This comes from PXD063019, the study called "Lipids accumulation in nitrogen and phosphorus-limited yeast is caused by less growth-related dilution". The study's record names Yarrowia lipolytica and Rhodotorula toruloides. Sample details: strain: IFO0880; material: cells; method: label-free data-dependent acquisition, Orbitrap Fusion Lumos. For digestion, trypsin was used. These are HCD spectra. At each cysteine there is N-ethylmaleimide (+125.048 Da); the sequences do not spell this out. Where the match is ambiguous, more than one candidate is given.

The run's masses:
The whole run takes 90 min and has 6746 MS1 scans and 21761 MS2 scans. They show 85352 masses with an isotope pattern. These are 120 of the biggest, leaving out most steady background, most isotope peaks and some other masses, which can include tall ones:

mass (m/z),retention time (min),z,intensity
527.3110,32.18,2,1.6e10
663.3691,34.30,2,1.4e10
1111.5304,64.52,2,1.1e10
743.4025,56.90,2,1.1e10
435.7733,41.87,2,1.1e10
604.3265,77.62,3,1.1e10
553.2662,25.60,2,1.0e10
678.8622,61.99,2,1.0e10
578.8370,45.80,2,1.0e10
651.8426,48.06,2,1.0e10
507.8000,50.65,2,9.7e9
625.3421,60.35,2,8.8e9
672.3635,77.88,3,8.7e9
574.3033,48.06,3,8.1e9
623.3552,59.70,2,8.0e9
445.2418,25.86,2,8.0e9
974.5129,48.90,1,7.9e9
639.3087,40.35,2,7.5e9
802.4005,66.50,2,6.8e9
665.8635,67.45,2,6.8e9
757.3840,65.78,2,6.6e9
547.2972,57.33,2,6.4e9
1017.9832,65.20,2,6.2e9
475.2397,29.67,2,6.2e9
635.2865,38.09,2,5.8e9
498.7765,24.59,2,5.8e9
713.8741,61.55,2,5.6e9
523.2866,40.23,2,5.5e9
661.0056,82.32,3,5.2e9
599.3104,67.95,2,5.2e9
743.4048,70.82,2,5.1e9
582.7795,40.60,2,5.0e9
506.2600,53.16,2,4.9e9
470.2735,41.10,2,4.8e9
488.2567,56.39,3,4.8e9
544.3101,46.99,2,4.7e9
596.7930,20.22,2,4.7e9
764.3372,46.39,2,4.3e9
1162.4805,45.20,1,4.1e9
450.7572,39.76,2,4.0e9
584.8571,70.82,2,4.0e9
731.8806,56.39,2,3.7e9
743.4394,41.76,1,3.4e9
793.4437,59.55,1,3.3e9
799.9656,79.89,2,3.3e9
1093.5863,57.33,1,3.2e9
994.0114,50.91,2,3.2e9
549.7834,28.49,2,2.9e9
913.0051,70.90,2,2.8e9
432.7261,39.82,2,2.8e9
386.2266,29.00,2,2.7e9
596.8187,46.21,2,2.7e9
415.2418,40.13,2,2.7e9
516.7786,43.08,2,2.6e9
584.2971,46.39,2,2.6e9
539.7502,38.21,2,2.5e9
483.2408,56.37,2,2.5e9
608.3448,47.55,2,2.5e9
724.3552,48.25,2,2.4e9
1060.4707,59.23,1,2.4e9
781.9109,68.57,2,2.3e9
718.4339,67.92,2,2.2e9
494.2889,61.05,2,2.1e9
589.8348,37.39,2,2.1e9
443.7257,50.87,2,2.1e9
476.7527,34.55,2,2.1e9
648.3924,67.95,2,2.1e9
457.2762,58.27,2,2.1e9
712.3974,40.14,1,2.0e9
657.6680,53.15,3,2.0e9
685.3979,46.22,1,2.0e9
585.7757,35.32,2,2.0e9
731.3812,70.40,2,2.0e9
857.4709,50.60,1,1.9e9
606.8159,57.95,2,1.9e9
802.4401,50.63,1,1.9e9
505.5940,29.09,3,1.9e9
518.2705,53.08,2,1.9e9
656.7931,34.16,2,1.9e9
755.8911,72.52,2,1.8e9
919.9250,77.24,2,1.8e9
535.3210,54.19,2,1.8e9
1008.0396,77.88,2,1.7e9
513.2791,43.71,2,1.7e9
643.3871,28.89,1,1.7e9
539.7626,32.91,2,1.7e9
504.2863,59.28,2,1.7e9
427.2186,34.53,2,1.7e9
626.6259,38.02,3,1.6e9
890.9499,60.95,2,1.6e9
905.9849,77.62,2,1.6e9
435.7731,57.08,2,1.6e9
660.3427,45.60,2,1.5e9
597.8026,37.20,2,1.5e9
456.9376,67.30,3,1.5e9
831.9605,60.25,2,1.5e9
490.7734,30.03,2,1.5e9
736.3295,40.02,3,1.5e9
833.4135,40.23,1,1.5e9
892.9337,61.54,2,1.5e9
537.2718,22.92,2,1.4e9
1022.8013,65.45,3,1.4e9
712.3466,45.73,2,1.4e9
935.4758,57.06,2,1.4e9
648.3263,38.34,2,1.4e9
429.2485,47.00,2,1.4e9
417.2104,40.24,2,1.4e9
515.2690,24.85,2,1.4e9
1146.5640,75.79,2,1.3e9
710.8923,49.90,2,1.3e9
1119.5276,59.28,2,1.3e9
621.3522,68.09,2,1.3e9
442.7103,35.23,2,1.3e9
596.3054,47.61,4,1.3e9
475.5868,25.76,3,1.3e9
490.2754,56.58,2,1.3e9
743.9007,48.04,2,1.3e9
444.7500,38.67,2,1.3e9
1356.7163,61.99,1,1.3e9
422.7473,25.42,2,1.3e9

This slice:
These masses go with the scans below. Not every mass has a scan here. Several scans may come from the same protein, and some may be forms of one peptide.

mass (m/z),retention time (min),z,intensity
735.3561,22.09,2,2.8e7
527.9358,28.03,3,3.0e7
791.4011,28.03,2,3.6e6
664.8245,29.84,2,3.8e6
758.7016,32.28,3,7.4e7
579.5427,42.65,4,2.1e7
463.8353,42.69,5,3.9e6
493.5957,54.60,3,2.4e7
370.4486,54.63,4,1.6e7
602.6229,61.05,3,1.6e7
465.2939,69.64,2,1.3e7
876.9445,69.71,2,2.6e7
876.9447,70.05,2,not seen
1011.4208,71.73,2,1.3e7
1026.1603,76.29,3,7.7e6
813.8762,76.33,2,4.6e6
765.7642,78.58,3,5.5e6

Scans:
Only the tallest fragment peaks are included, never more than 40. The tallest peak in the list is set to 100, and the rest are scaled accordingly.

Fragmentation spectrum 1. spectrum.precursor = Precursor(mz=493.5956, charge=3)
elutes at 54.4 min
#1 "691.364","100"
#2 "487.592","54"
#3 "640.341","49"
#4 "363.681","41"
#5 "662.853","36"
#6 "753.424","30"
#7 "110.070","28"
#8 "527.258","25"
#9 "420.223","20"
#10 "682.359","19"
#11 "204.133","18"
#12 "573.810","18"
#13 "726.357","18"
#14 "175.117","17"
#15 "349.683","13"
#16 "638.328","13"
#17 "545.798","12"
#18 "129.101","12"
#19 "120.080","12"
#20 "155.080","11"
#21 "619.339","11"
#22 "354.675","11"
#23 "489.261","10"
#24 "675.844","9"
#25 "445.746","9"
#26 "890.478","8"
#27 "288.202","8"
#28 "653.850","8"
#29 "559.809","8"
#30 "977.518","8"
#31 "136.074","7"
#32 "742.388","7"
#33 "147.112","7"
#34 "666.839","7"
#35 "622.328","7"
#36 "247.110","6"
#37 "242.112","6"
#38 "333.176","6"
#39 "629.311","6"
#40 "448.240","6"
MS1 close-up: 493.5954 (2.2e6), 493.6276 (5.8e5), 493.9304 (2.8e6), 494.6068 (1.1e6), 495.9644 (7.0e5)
Explained peaks:
- y(1) +K, 147.112
- y(2) +G, 204.133
- y(3) +E, 333.176
- y(5) +GH, 527.258
- y(6) +I, 640.341
- y(7) +L, 753.424
- y(8) +H, 890.478
- y(8)++, 445.746
- y(9) +S, 977.518
- y(9)++, 489.261
- y(10)++ +L, 545.798
- y(11)++ +F, 619.339
- y(12)++ +S, 662.853
- y(13)++ +G, 691.364
- b(2) +PG, 155.080
- b(3) +S, 242.112
- b(7), 726.357
- b(7)++, 363.681
- b(8)++ +L, 420.223
- b(11)++ +IGH, 573.810
- b(12)++ +E, 638.328
- b(13)++ +G, 666.839
- y(1)-H2O, 129.101
- y(6)-H2O, 622.328
- y(12)-H2O++, 653.850
- y(13)-H2O++, 682.359
- b(7)-H2O++, 354.675
- precursor-H2O+++, 487.592
- H immonium, 110.070
- F immonium, 120.080
Best hit: PGSFLSHLIGHEGK
Confidence: 0.99

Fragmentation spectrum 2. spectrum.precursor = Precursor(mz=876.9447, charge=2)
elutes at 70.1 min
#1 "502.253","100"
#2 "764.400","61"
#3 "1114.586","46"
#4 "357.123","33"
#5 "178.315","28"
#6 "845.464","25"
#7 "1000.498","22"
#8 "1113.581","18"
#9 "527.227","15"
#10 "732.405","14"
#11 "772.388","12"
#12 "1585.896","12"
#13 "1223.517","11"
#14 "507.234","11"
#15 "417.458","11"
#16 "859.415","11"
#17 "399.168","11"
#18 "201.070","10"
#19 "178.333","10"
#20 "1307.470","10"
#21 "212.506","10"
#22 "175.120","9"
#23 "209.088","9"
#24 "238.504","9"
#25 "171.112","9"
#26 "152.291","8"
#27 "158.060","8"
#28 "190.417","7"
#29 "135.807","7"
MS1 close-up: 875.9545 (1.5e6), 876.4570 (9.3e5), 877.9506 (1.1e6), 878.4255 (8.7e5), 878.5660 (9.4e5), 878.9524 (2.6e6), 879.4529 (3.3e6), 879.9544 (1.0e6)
Explained peaks:
- y(4), 502.253
- y(7) +NGV, 772.388
- y(9) +EV, 1000.498
- y(10) +L, 1113.581
- b(2) +AV, 171.112
- b(3) +C, 399.168
- b(4) +Q, 527.227
Best hit: AVCQILEVNGVPEEK
Confidence: 0.99

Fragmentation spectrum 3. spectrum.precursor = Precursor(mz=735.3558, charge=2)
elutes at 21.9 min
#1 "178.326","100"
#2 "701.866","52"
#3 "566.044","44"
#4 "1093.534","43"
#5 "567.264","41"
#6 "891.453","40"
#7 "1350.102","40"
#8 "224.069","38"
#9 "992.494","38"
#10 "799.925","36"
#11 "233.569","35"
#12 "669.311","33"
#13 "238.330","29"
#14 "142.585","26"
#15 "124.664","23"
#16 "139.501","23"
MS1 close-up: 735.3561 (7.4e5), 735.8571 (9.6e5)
Explained peaks:
- y(9), 891.453
- y(10) +T, 992.494
- y(11) +T, 1093.534
Best hit: STSTTTTTAEGAVSR
Confidence: 0.60
Competing matches: anything else [0.40]

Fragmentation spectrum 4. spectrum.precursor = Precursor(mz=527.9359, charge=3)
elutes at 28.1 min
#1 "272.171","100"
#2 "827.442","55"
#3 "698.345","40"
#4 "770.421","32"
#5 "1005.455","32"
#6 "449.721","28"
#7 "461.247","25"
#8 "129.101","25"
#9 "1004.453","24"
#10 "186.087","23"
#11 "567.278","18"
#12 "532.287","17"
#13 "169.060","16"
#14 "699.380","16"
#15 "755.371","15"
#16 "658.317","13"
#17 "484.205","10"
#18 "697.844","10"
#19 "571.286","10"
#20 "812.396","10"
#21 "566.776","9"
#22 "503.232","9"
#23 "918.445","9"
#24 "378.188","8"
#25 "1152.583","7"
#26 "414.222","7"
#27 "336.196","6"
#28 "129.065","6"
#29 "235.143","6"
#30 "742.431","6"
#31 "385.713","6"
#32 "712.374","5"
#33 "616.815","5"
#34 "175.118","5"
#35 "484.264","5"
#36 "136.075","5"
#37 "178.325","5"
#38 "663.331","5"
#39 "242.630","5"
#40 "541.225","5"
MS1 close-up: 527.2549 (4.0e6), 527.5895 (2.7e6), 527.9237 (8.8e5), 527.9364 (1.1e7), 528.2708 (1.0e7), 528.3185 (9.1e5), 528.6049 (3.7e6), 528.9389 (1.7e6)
Explained peaks:
- y(1) +R, 175.118
- y(2) +P, 272.171
- y(4)++ +PD, 242.630
- y(5) +S, 571.286
- y(6) +S, 658.317
- y(7) +P, 755.371
- y(7)++, 378.188
- y(8) +G, 812.396
- y(14)++, 712.374
- b(7), 699.380
- b(8) +A, 770.421
- b(8)++, 385.713
- b(9) +G, 827.442
- b(9)++, 414.222
- internal-AG, 129.065
- internal-PSSPD, 484.205
Best hit: SASRPSLAGPSSPDPR
Confidence: 0.99

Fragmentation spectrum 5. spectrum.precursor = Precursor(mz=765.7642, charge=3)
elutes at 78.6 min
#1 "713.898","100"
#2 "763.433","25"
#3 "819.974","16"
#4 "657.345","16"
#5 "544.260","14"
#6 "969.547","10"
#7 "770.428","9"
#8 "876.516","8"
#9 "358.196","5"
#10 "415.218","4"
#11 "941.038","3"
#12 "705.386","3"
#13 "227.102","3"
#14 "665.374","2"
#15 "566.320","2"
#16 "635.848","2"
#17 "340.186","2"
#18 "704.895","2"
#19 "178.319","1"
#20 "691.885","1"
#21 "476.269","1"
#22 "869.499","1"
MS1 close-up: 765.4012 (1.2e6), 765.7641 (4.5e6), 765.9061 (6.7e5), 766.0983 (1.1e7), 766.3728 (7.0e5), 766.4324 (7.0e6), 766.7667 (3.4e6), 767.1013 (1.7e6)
Explained peaks:
- y(10)++, 566.320
- y(12)++ +PT, 665.374
- y(13)++ +P, 713.898
- y(14)++ +V, 763.433
- y(15)++ +L, 819.974
- y(16)++ +L, 876.516
- y(17)++ +E, 941.038
- y(18)++ +G, 969.547
- b(3) +(ac)-TTL, 358.196
- b(4) +G, 415.218
- b(5) +E, 544.260
- b(6) +L, 657.345
- b(7) +L, 770.428
- b(8) +V, 869.499
- y(13)-H2O++, 704.895
- y(13)-NH3++, 705.386
- b(2)-H2O, 227.102
- b(3)-H2O, 340.186
Best hit: (ac)-TTLGELLVPPTPPAHSLRPTR
Confidence: 0.90

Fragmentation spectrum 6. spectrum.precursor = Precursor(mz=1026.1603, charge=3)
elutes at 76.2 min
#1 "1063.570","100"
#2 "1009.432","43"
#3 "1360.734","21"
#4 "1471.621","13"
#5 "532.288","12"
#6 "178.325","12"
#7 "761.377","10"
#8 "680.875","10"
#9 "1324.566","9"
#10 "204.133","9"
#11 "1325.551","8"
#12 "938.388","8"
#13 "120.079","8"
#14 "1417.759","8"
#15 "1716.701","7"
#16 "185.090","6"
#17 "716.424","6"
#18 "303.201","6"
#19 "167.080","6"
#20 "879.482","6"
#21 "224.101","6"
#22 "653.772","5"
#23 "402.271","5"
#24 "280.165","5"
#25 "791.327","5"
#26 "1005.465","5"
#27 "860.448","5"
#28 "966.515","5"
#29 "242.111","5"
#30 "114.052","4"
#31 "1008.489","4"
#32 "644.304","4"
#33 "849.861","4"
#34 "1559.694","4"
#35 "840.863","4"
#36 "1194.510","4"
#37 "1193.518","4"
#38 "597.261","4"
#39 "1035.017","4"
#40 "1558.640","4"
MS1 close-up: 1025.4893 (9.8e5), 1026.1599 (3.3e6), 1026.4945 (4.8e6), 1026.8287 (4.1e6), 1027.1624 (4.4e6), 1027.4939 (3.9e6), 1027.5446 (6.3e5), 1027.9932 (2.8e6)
Explained peaks:
- y(2) +GK, 204.133
- y(3) +V, 303.201
- y(4) +V, 402.271
- y(8), 716.424
- y(9) +Y, 879.482
- y(10) +S, 966.515
- y(11) +P, 1063.570
- y(11)++, 532.288
- y(14) +PSL, 1360.734
- y(14)++, 680.875
- y(15) +G, 1417.759
- b(8), 791.327
- b(9) +F, 938.388
- b(10) +A, 1009.432
- b(12) +PS, 1193.518
- b(12)++, 597.261
- b(13) +M, 1324.566
- b(14) +F, 1471.621
- b(15) +S, 1558.640
- b(17) +TG, 1716.701
- b(13)-H2O++, 653.772
- b(17)-H2O++, 849.861
- internal-PS-H2O, 167.080
- internal-PS, 185.090
- internal-GPS-H2O, 224.101
- internal-GPS, 242.111
- F immonium, 120.079
Best hit: SASYASSHFAPSMFSTGPSLPSYGASVVVGK
Confidence: 0.99

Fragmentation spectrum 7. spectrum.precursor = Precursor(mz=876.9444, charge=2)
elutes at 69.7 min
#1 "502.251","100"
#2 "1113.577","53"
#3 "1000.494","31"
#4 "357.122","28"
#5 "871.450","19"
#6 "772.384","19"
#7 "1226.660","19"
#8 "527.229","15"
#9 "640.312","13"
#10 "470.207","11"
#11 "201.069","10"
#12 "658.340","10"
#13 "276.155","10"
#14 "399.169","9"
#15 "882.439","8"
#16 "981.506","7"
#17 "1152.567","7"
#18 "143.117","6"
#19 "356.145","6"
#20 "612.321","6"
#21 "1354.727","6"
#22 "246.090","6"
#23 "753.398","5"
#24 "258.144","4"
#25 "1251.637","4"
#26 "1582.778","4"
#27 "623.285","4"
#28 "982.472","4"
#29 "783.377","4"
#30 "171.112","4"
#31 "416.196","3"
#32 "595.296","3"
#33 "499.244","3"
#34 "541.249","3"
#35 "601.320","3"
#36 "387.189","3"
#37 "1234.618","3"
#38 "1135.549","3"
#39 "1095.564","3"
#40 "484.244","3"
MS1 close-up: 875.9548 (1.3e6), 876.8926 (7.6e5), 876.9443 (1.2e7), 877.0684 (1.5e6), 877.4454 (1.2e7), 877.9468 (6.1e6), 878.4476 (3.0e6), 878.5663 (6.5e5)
The same precursor as scan 2 and at about the same time. Recurring here: that scan's b(2), b(3), b(4), y(4), y(7), y(9) and y(10).
Explained peaks:
- y(2) +EK, 276.155
- y(4) +PE, 502.251
- y(5) +V, 601.320
- y(6) +G, 658.340
- y(7) +N, 772.384
- y(8) +V, 871.450
- y(9) +E, 1000.494
- y(10) +L, 1113.577
- y(11) +I, 1226.660
- y(12) +Q, 1354.727
- y(13) +C, 1582.778
- b(2) +AV, 171.112
- b(3) +C, 399.169
- b(4) +Q, 527.229
- b(5) +I, 640.312
- b(6) +L, 753.398
- b(7) +E, 882.439
- b(8) +V, 981.506
- b(10) +NG, 1152.567
- b(11) +V, 1251.637
- y(2)-H2O, 258.144
- y(3)-H2O, 387.189
- y(4)-H2O, 484.244
- y(13)-NH3++, 783.377
- b(5)-NH3, 623.285
- b(10)-NH3, 1135.549
- b(11)-NH3, 1234.618
- a(2), 143.117
- a(5), 612.321
- internal-PEE, 356.145
- internal-CQ, 357.122
- internal-CQI, 470.207
Best hit: AVCQILEVNGVPEEK
Confidence: 0.99

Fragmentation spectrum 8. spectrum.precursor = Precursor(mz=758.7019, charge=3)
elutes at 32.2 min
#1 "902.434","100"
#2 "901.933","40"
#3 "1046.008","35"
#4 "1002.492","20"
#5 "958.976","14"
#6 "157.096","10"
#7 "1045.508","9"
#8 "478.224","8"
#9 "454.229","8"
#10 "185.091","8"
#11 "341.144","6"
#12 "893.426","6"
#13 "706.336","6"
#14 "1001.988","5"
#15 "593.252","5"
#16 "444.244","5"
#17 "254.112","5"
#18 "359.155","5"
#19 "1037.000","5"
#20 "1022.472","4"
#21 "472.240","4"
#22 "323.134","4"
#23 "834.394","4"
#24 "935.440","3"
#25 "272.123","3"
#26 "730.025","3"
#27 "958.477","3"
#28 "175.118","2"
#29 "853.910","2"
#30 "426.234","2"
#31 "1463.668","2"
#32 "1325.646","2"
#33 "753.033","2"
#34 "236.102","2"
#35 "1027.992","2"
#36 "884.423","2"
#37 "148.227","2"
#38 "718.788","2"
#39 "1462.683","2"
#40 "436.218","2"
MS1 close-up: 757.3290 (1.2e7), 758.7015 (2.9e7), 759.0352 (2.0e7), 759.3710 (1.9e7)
Explained peaks:
- y(1) +R, 175.118
- y(4) +SSE, 478.224
- y(5) +D, 593.252
- y(6) +I, 706.336
- y(7) +Q, 834.394
- y(8) +T, 935.440
- y(9) +S, 1022.472
- y(14), 1462.683
- y(17)++ +PSR, 901.933
- y(18)++ +L, 958.477
- y(19)++ +S, 1001.988
- y(20)++ +S, 1045.508
- b(2) +SP, 185.091
- b(3) +S, 272.123
- b(4) +S, 359.155
- b(5) +L, 472.240
- y(17)-NH3++, 893.426
- y(20)-NH3++, 1037.000
- b(3)-H2O, 254.112
- b(4)-H2O, 341.144
- b(5)-H2O, 454.229
- a(2), 157.096
- a(5), 444.244
- precursor-NH3+++, 753.033
Best hit: SPSSLPSRPASNASTQIDSSER
Confidence: 0.60
Competing matches: SPSSLPSRPASNASTQLDSSER [0.35]
I/L variants: identical fragment masses.

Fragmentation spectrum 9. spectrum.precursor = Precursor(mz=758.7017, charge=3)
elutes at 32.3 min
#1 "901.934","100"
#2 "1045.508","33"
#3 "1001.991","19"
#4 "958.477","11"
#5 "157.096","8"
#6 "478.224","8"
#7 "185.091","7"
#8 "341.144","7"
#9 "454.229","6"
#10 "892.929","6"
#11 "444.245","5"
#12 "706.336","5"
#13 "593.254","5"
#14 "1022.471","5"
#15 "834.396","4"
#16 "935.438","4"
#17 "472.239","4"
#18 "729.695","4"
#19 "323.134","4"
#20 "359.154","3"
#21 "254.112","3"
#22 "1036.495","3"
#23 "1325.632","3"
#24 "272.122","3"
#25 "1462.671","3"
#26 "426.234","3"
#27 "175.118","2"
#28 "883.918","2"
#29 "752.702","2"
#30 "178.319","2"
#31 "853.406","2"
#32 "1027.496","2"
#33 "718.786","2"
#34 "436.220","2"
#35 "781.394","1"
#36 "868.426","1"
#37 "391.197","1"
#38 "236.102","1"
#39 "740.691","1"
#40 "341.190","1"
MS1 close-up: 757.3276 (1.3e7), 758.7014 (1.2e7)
Explained peaks:
- y(1) +R, 175.118
- y(3) +SE, 391.197
- y(4) +S, 478.224
- y(5) +D, 593.254
- y(6) +I, 706.336
- y(7) +Q, 834.396
- y(8) +T, 935.438
- y(9) +S, 1022.471
- y(14), 1462.671
- y(16)++ +SR, 853.406
- y(17)++ +P, 901.934
- y(18)++ +L, 958.477
- y(19)++ +S, 1001.991
- y(20)++ +S, 1045.508
- y(21)+++ +P, 729.695
- b(2) +SP, 185.091
- b(3) +S, 272.122
- b(4) +S, 359.154
- b(5) +L, 472.239
- y(17)-H2O++, 892.929
- y(20)-H2O++, 1036.495
- b(3)-H2O, 254.112
- b(4)-H2O, 341.144
- b(5)-H2O, 454.229
- a(2), 157.096
- a(5), 444.245
- precursor-H2O+++, 752.702
- internal-PSR, 341.190
Best hit: SPSSLPSRPASNASTQIDSSER
Confidence: 0.60
Competing matches: SPSSLPSRPASNASTQLDSSER [0.35]
I/L variants: identical fragment masses.

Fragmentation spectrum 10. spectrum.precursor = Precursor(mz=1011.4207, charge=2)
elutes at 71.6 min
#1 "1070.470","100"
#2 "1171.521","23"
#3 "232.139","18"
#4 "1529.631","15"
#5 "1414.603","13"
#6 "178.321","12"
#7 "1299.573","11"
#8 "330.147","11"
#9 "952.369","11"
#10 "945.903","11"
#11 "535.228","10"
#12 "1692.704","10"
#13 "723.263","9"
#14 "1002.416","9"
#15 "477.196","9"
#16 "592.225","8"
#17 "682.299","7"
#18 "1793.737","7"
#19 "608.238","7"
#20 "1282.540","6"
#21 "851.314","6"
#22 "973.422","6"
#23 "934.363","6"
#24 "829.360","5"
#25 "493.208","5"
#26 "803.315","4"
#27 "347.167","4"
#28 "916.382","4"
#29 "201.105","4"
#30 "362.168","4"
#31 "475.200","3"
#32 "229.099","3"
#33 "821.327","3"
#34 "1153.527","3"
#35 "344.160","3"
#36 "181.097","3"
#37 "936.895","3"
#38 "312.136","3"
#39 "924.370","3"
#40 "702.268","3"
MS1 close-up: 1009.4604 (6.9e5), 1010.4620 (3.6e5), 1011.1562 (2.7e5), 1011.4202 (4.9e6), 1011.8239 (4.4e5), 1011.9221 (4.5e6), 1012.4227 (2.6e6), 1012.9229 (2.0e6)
Explained peaks:
- y(2) +GR, 232.139
- y(3) +D, 347.167
- y(5) +GM, 535.228
- y(6) +F, 682.299
- y(7) +F, 829.360
- y(8) +S, 916.382
- y(9) +G, 973.422
- y(10) +P, 1070.470
- y(11) +T, 1171.521
- y(12) +Q, 1299.573
- y(13) +D, 1414.603
- y(14) +D, 1529.631
- y(15) +Y, 1692.704
- y(16) +T, 1793.737
- y(17)++ +P, 945.903
- b(2) +MP, 229.099
- b(3) +T, 330.147
- b(4) +Y, 493.208
- b(5) +D, 608.238
- b(6) +D, 723.263
- b(7) +Q, 851.314
- b(8) +T, 952.369
- y(11)-H2O, 1153.527
- y(12)-NH3, 1282.540
- y(17)-H2O++, 936.895
- b(3)-H2O, 312.136
- b(4)-H2O, 475.200
- b(8)-H2O, 934.363
- a(2), 201.105
- a(8), 924.370
- precursor-H2O++, 1002.416
- internal-PTY-H2O, 344.160
- internal-PTY, 362.168
- internal-PTYD, 477.196
- internal-PTYDD, 592.225
Best hit: MPTYDDQTPGSFFGMDGR
Confidence: 0.99

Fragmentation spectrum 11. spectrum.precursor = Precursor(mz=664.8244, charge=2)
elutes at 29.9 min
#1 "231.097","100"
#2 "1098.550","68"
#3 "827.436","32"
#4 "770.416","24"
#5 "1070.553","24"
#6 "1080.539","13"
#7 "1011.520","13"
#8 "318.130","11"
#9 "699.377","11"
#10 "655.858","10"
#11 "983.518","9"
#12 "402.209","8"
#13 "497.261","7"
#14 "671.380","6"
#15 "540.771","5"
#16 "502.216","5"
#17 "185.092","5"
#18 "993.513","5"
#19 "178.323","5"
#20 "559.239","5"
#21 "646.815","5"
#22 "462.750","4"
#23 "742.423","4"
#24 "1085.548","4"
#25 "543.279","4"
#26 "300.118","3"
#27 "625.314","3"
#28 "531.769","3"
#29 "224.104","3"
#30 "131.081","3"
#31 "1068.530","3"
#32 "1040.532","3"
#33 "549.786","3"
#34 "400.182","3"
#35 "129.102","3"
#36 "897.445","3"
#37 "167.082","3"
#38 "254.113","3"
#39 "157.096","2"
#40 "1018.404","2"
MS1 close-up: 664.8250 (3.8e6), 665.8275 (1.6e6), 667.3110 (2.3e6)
Relative to scan 4, the neutral mass is about 253.15 Da lighter. The peaks in common include that scan's b(7), b(8) and b(9). Shifted by that mass: that scan's y(5) to 318.130 (y(3) here), y(7) to 502.216 (y(5) here), y(8) to 559.239 (y(6) here).
Explained peaks:
- y(2) +PD, 231.097
- y(3) +S, 318.130
- y(5) +PS, 502.216
- y(6) +G, 559.239
- b(4), 402.209
- b(7) +PSL, 699.377
- b(8) +A, 770.416
- b(9) +G, 827.436
- b(10)++ +P, 462.750
- b(11) +S, 1011.520
- b(12) +S, 1098.550
- b(12)++, 549.786
- y(3)-H2O, 300.118
- b(11)-H2O, 993.513
- b(11)-H2O++, 497.261
- b(12)-H2O, 1080.539
- b(12)-H2O++, 540.771
- a(2), 131.081
- a(7), 671.380
- a(8), 742.423
- a(12), 1070.553
- internal-PS-CO, 157.096
- internal-PS-H2O, 167.082
- internal-PS, 185.092
Best hit: SASRPSLAGPSSPD
Confidence: 0.99

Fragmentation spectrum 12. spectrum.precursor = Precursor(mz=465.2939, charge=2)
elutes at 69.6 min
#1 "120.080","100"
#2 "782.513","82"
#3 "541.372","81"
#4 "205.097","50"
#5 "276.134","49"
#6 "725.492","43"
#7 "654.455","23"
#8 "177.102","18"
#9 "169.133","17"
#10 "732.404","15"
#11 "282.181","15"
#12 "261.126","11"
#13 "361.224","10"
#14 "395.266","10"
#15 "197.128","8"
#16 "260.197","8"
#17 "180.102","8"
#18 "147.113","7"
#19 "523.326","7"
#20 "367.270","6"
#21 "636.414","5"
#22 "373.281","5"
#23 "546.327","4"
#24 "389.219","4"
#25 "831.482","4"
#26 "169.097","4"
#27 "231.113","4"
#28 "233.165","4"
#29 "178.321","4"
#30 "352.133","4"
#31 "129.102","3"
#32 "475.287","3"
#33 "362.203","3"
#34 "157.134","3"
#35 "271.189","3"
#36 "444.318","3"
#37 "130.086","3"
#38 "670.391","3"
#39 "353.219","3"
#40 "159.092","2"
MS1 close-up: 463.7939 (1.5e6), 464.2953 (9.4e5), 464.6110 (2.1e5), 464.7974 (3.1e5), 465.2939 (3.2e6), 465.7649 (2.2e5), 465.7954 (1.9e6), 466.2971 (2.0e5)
Explained peaks:
- y(1) +K, 147.113
- y(2) +I, 260.197
- y(3) +L, 373.281
- y(4) +A, 444.318
- y(5) +P, 541.372
- y(5)++, 271.189
- y(6) +L, 654.455
- y(7) +A, 725.492
- y(8) +G, 782.513
- b(2) +FG, 205.097
- b(3) +A, 276.134
- b(4) +L, 389.219
- b(7) +PAL, 670.391
- y(1)-H2O, 129.102
- y(1)-NH3, 130.086
- a(2), 177.102
- a(4), 361.224
- internal-PA, 169.097
- internal-ALP, 282.181
- internal-ALPA, 353.219
- internal-LPAL, 395.266
- F immonium, 120.080
Best hit: FGALPALIK
Confidence: 0.99

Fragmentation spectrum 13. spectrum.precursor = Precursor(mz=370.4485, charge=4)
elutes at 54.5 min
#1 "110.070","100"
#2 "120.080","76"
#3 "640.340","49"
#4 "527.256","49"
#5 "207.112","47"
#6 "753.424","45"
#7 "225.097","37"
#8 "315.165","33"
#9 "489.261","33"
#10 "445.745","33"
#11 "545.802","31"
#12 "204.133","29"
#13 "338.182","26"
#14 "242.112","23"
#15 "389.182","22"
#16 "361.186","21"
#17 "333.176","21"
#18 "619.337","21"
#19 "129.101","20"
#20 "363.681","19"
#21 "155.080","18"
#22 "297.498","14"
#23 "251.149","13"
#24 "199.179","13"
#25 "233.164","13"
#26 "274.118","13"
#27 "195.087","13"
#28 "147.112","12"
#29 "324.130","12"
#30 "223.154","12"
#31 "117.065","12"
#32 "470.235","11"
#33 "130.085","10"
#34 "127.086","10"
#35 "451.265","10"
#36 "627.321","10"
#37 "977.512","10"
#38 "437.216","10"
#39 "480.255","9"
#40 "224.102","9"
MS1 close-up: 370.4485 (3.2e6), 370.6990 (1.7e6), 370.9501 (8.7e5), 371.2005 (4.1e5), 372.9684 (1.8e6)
Same neutral mass as scan 1, at another charge and at about the same time. Shared peaks include scan 1's y(5), y(6), y(7), y(8)++, y(9), y(9)++, y(10)++ and y(11)++.
Explained peaks:
- y(1) +K, 147.112
- y(2) +G, 204.133
- y(3) +E, 333.176
- y(4) +H, 470.235
- y(5) +G, 527.256
- y(6) +I, 640.340
- y(7) +L, 753.424
- y(8)++ +H, 445.745
- y(8)+++, 297.498
- y(9) +S, 977.512
- y(9)++, 489.261
- y(10)++ +L, 545.802
- y(11)++ +F, 619.337
- b(2) +PG, 155.080
- b(3) +S, 242.112
- b(4) +F, 389.182
- b(7)++ +LSH, 363.681
- y(1)-H2O, 129.101
- y(1)-NH3, 130.085
- y(3)-H2O, 315.165
- y(9)-H2O++, 480.255
- b(3)-H2O, 224.102
- a(2), 127.086
- a(4), 361.186
- internal-GH, 195.087
- internal-HL-CO, 223.154
- internal-SH, 225.097
- internal-HL, 251.149
- internal-GHE, 324.130
- internal-LSH, 338.182
- internal-IGHE, 437.216
- internal-LSHL, 451.265
- H immonium, 110.070
- F immonium, 120.080
Best hit: PGSFLSHLIGHEGK
Confidence: 0.99

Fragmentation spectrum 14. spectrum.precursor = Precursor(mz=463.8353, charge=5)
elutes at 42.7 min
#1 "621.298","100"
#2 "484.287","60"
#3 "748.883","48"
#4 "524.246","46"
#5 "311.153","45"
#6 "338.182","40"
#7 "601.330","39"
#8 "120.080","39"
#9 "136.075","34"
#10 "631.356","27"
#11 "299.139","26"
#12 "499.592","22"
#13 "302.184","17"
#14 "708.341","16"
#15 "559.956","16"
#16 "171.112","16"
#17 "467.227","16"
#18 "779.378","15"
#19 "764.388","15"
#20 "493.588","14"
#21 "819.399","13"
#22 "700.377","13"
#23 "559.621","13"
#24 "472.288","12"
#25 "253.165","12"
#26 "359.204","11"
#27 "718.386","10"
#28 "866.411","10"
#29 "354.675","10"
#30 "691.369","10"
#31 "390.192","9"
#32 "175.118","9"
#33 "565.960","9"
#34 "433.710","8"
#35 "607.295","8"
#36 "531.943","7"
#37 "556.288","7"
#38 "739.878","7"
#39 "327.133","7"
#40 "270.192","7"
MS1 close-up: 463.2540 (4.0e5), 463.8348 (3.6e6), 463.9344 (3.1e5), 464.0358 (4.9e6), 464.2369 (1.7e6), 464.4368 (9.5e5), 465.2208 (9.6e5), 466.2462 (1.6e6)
Explained peaks:
- y(1) +R, 175.118
- y(2) +Y, 338.182
- y(3) +E, 467.227
- y(4) +G, 524.246
- y(5) +P, 621.298
- y(5)++, 311.153
- y(7) +PT, 819.399
- b(2) +LR, 270.192
- b(4) +VD, 484.287
- b(5) +F, 631.356
- b(6) +S, 718.386
- b(12)++, 691.369
- b(13)++ +D, 748.883
- b(13)+++, 499.592
- b(14)+++ +P, 531.943
- b(2)-NH3, 253.165
- b(6)-H2O, 700.377
- b(13)-H2O++, 739.878
- internal-TTR, 359.204
- F immonium, 120.080
- Y immonium, 136.075
Best hit: LRVDFSATTRPHDPTPGEYR
Confidence: 0.99

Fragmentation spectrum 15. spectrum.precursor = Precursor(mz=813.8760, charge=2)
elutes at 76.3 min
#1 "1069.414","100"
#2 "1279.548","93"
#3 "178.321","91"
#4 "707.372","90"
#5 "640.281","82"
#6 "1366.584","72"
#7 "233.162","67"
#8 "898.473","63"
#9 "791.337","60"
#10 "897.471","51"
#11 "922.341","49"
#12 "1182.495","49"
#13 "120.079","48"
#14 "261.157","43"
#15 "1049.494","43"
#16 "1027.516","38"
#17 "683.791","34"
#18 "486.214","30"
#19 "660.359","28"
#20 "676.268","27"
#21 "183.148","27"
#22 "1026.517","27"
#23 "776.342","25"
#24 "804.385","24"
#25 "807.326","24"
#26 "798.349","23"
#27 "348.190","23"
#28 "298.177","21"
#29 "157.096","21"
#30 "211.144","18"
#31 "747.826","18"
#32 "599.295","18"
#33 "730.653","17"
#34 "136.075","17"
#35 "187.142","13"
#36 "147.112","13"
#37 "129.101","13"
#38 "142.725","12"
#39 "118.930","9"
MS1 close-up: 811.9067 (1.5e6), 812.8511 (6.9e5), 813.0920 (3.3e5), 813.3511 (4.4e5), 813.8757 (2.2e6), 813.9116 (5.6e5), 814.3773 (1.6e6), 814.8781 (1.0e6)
Explained peaks:
- y(6), 807.326
- y(7) +D, 922.341
- y(8) +F, 1069.414
- y(9) +L, 1182.495
- y(10) +P, 1279.548
- y(10)++, 640.281
- y(11) +S, 1366.584
- y(11)++, 683.791
- b(2) +FI, 261.157
- b(3) +S, 348.190
- a(2), 233.162
- internal-PL-CO, 183.148
- internal-PL, 211.144
- F immonium, 120.079
Best hit: FISPLFDSSCTER
Confidence: 0.99

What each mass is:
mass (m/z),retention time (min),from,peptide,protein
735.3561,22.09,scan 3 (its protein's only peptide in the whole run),STSTTTTTAEGAVSR (uncertain),"P-loop containing nucleoside triphosphate hydrolase protein (A0A2T0AFJ9), if the peptide is right (rests on one peptide)"
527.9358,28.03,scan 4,SASRPSLAGPSSPDPR,FGENESH: predicted gene_7.411 protein (A0A0K3CI28)
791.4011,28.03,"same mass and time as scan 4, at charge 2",SASRPSLAGPSSPDPR,FGENESH: predicted gene_7.411 protein (A0A0K3CI28)
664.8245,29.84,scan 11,SASRPSLAGPSSPD,FGENESH: predicted gene_7.411 protein (A0A0K3CI28)
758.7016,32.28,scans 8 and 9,SPSSLPSRPASNASTQIDSSER (I or L uncertain),Proteophosphoglycan ppg4 (A0A2S9ZY62)
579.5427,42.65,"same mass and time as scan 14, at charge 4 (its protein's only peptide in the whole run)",LRVDFSATTRPHDPTPGEYR,RRM domain-containing protein (A0A2T0A2U8) (rests on one peptide)
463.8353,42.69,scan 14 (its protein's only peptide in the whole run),LRVDFSATTRPHDPTPGEYR,RRM domain-containing protein (A0A2T0A2U8) (rests on one peptide)
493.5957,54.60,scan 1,PGSFLSHLIGHEGK,BY PROTMAP: gi|472587935|gb|EMS25431.1| a-pheromone processing metallopeptidase ste23 [Rhodosporidium toruloides NP11] gi|647401563|emb|CDR47887.1| RHTO0S15e03290g1_1 [Rhodosporidium toruloides] (A0A0K3CI19)
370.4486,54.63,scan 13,PGSFLSHLIGHEGK,BY PROTMAP: gi|472587935|gb|EMS25431.1| a-pheromone processing metallopeptidase ste23 [Rhodosporidium toruloides NP11] gi|647401563|emb|CDR47887.1| RHTO0S15e03290g1_1 [Rhodosporidium toruloides] (A0A0K3CI19)
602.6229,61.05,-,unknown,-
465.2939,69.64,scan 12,FGALPALIK,BY PROTMAP: gi|647402411|emb|CDR48665.1| RHTO0S19e01970g1_1 [Rhodosporidium toruloides] (A0A0K3CQ03)
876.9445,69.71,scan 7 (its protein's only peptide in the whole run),AVCQILEVNGVPEEK,"Monothiol glutaredoxin-5, mitochondrial (A0A061ALL5) (rests on one peptide)"
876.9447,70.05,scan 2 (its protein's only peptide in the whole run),AVCQILEVNGVPEEK,"Monothiol glutaredoxin-5, mitochondrial (A0A061ALL5) (rests on one peptide)"
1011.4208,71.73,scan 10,MPTYDDQTPGSFFGMDGR,BY PROTMAP: gi|647402411|emb|CDR48665.1| RHTO0S19e01970g1_1 [Rhodosporidium toruloides] (A0A0K3CQ03)
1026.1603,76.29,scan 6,SASYASSHFAPSMFSTGPSLPSYGASVVVGK,Proteophosphoglycan ppg4 (A0A2S9ZY62)
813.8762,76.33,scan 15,FISPLFDSSCTER,BY PROTMAP: gi|472587935|gb|EMS25431.1| a-pheromone processing metallopeptidase ste23 [Rhodosporidium toruloides NP11] gi|647401563|emb|CDR47887.1| RHTO0S15e03290g1_1 [Rhodosporidium toruloides] (A0A0K3CI19)
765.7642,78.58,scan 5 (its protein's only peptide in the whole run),(ac)-TTLGELLVPPTPPAHSLRPTR,Serine/threonine-protein phosphatase 2A activator (A0A0K3C8W0) (rests on one peptide)

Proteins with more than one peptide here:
- Scans 1, 13 and 15: 2 peptides of BY PROTMAP: gi|472587935|gb|EMS25431.1| a-pheromone processing metallopeptidase ste23 [Rhodosporidium toruloides NP11] gi|647401563|emb|CDR47887.1| RHTO0S15e03290g1_1 [Rhodosporidium toruloides] (FGENESH: predicted gene_7.401, A0A0K3CI19). These scans cover residues 225-237 and 386-399 of its 1130 residues.
- Scans 4 and 11: 2 peptides of FGENESH: predicted gene_7.411 protein (FGENESH: predicted gene_7.411, A0A0K3CI28). These scans cover residues 372-387 of its 784 residues.
- Scans 6, 8 and 9: 2 peptides of Proteophosphoglycan ppg4 (AAT19DRAFT_10834, A0A2S9ZY62). These scans cover residues 481-511 and 717-738 of its 1683 residues.
- Scans 10 and 12: 2 peptides of BY PROTMAP: gi|647402411|emb|CDR48665.1| RHTO0S19e01970g1_1 [Rhodosporidium toruloides] (FGENESH: predicted gene_13.231, A0A0K3CQ03). These scans cover residues 241-249 and 862-879 of its 1080 residues.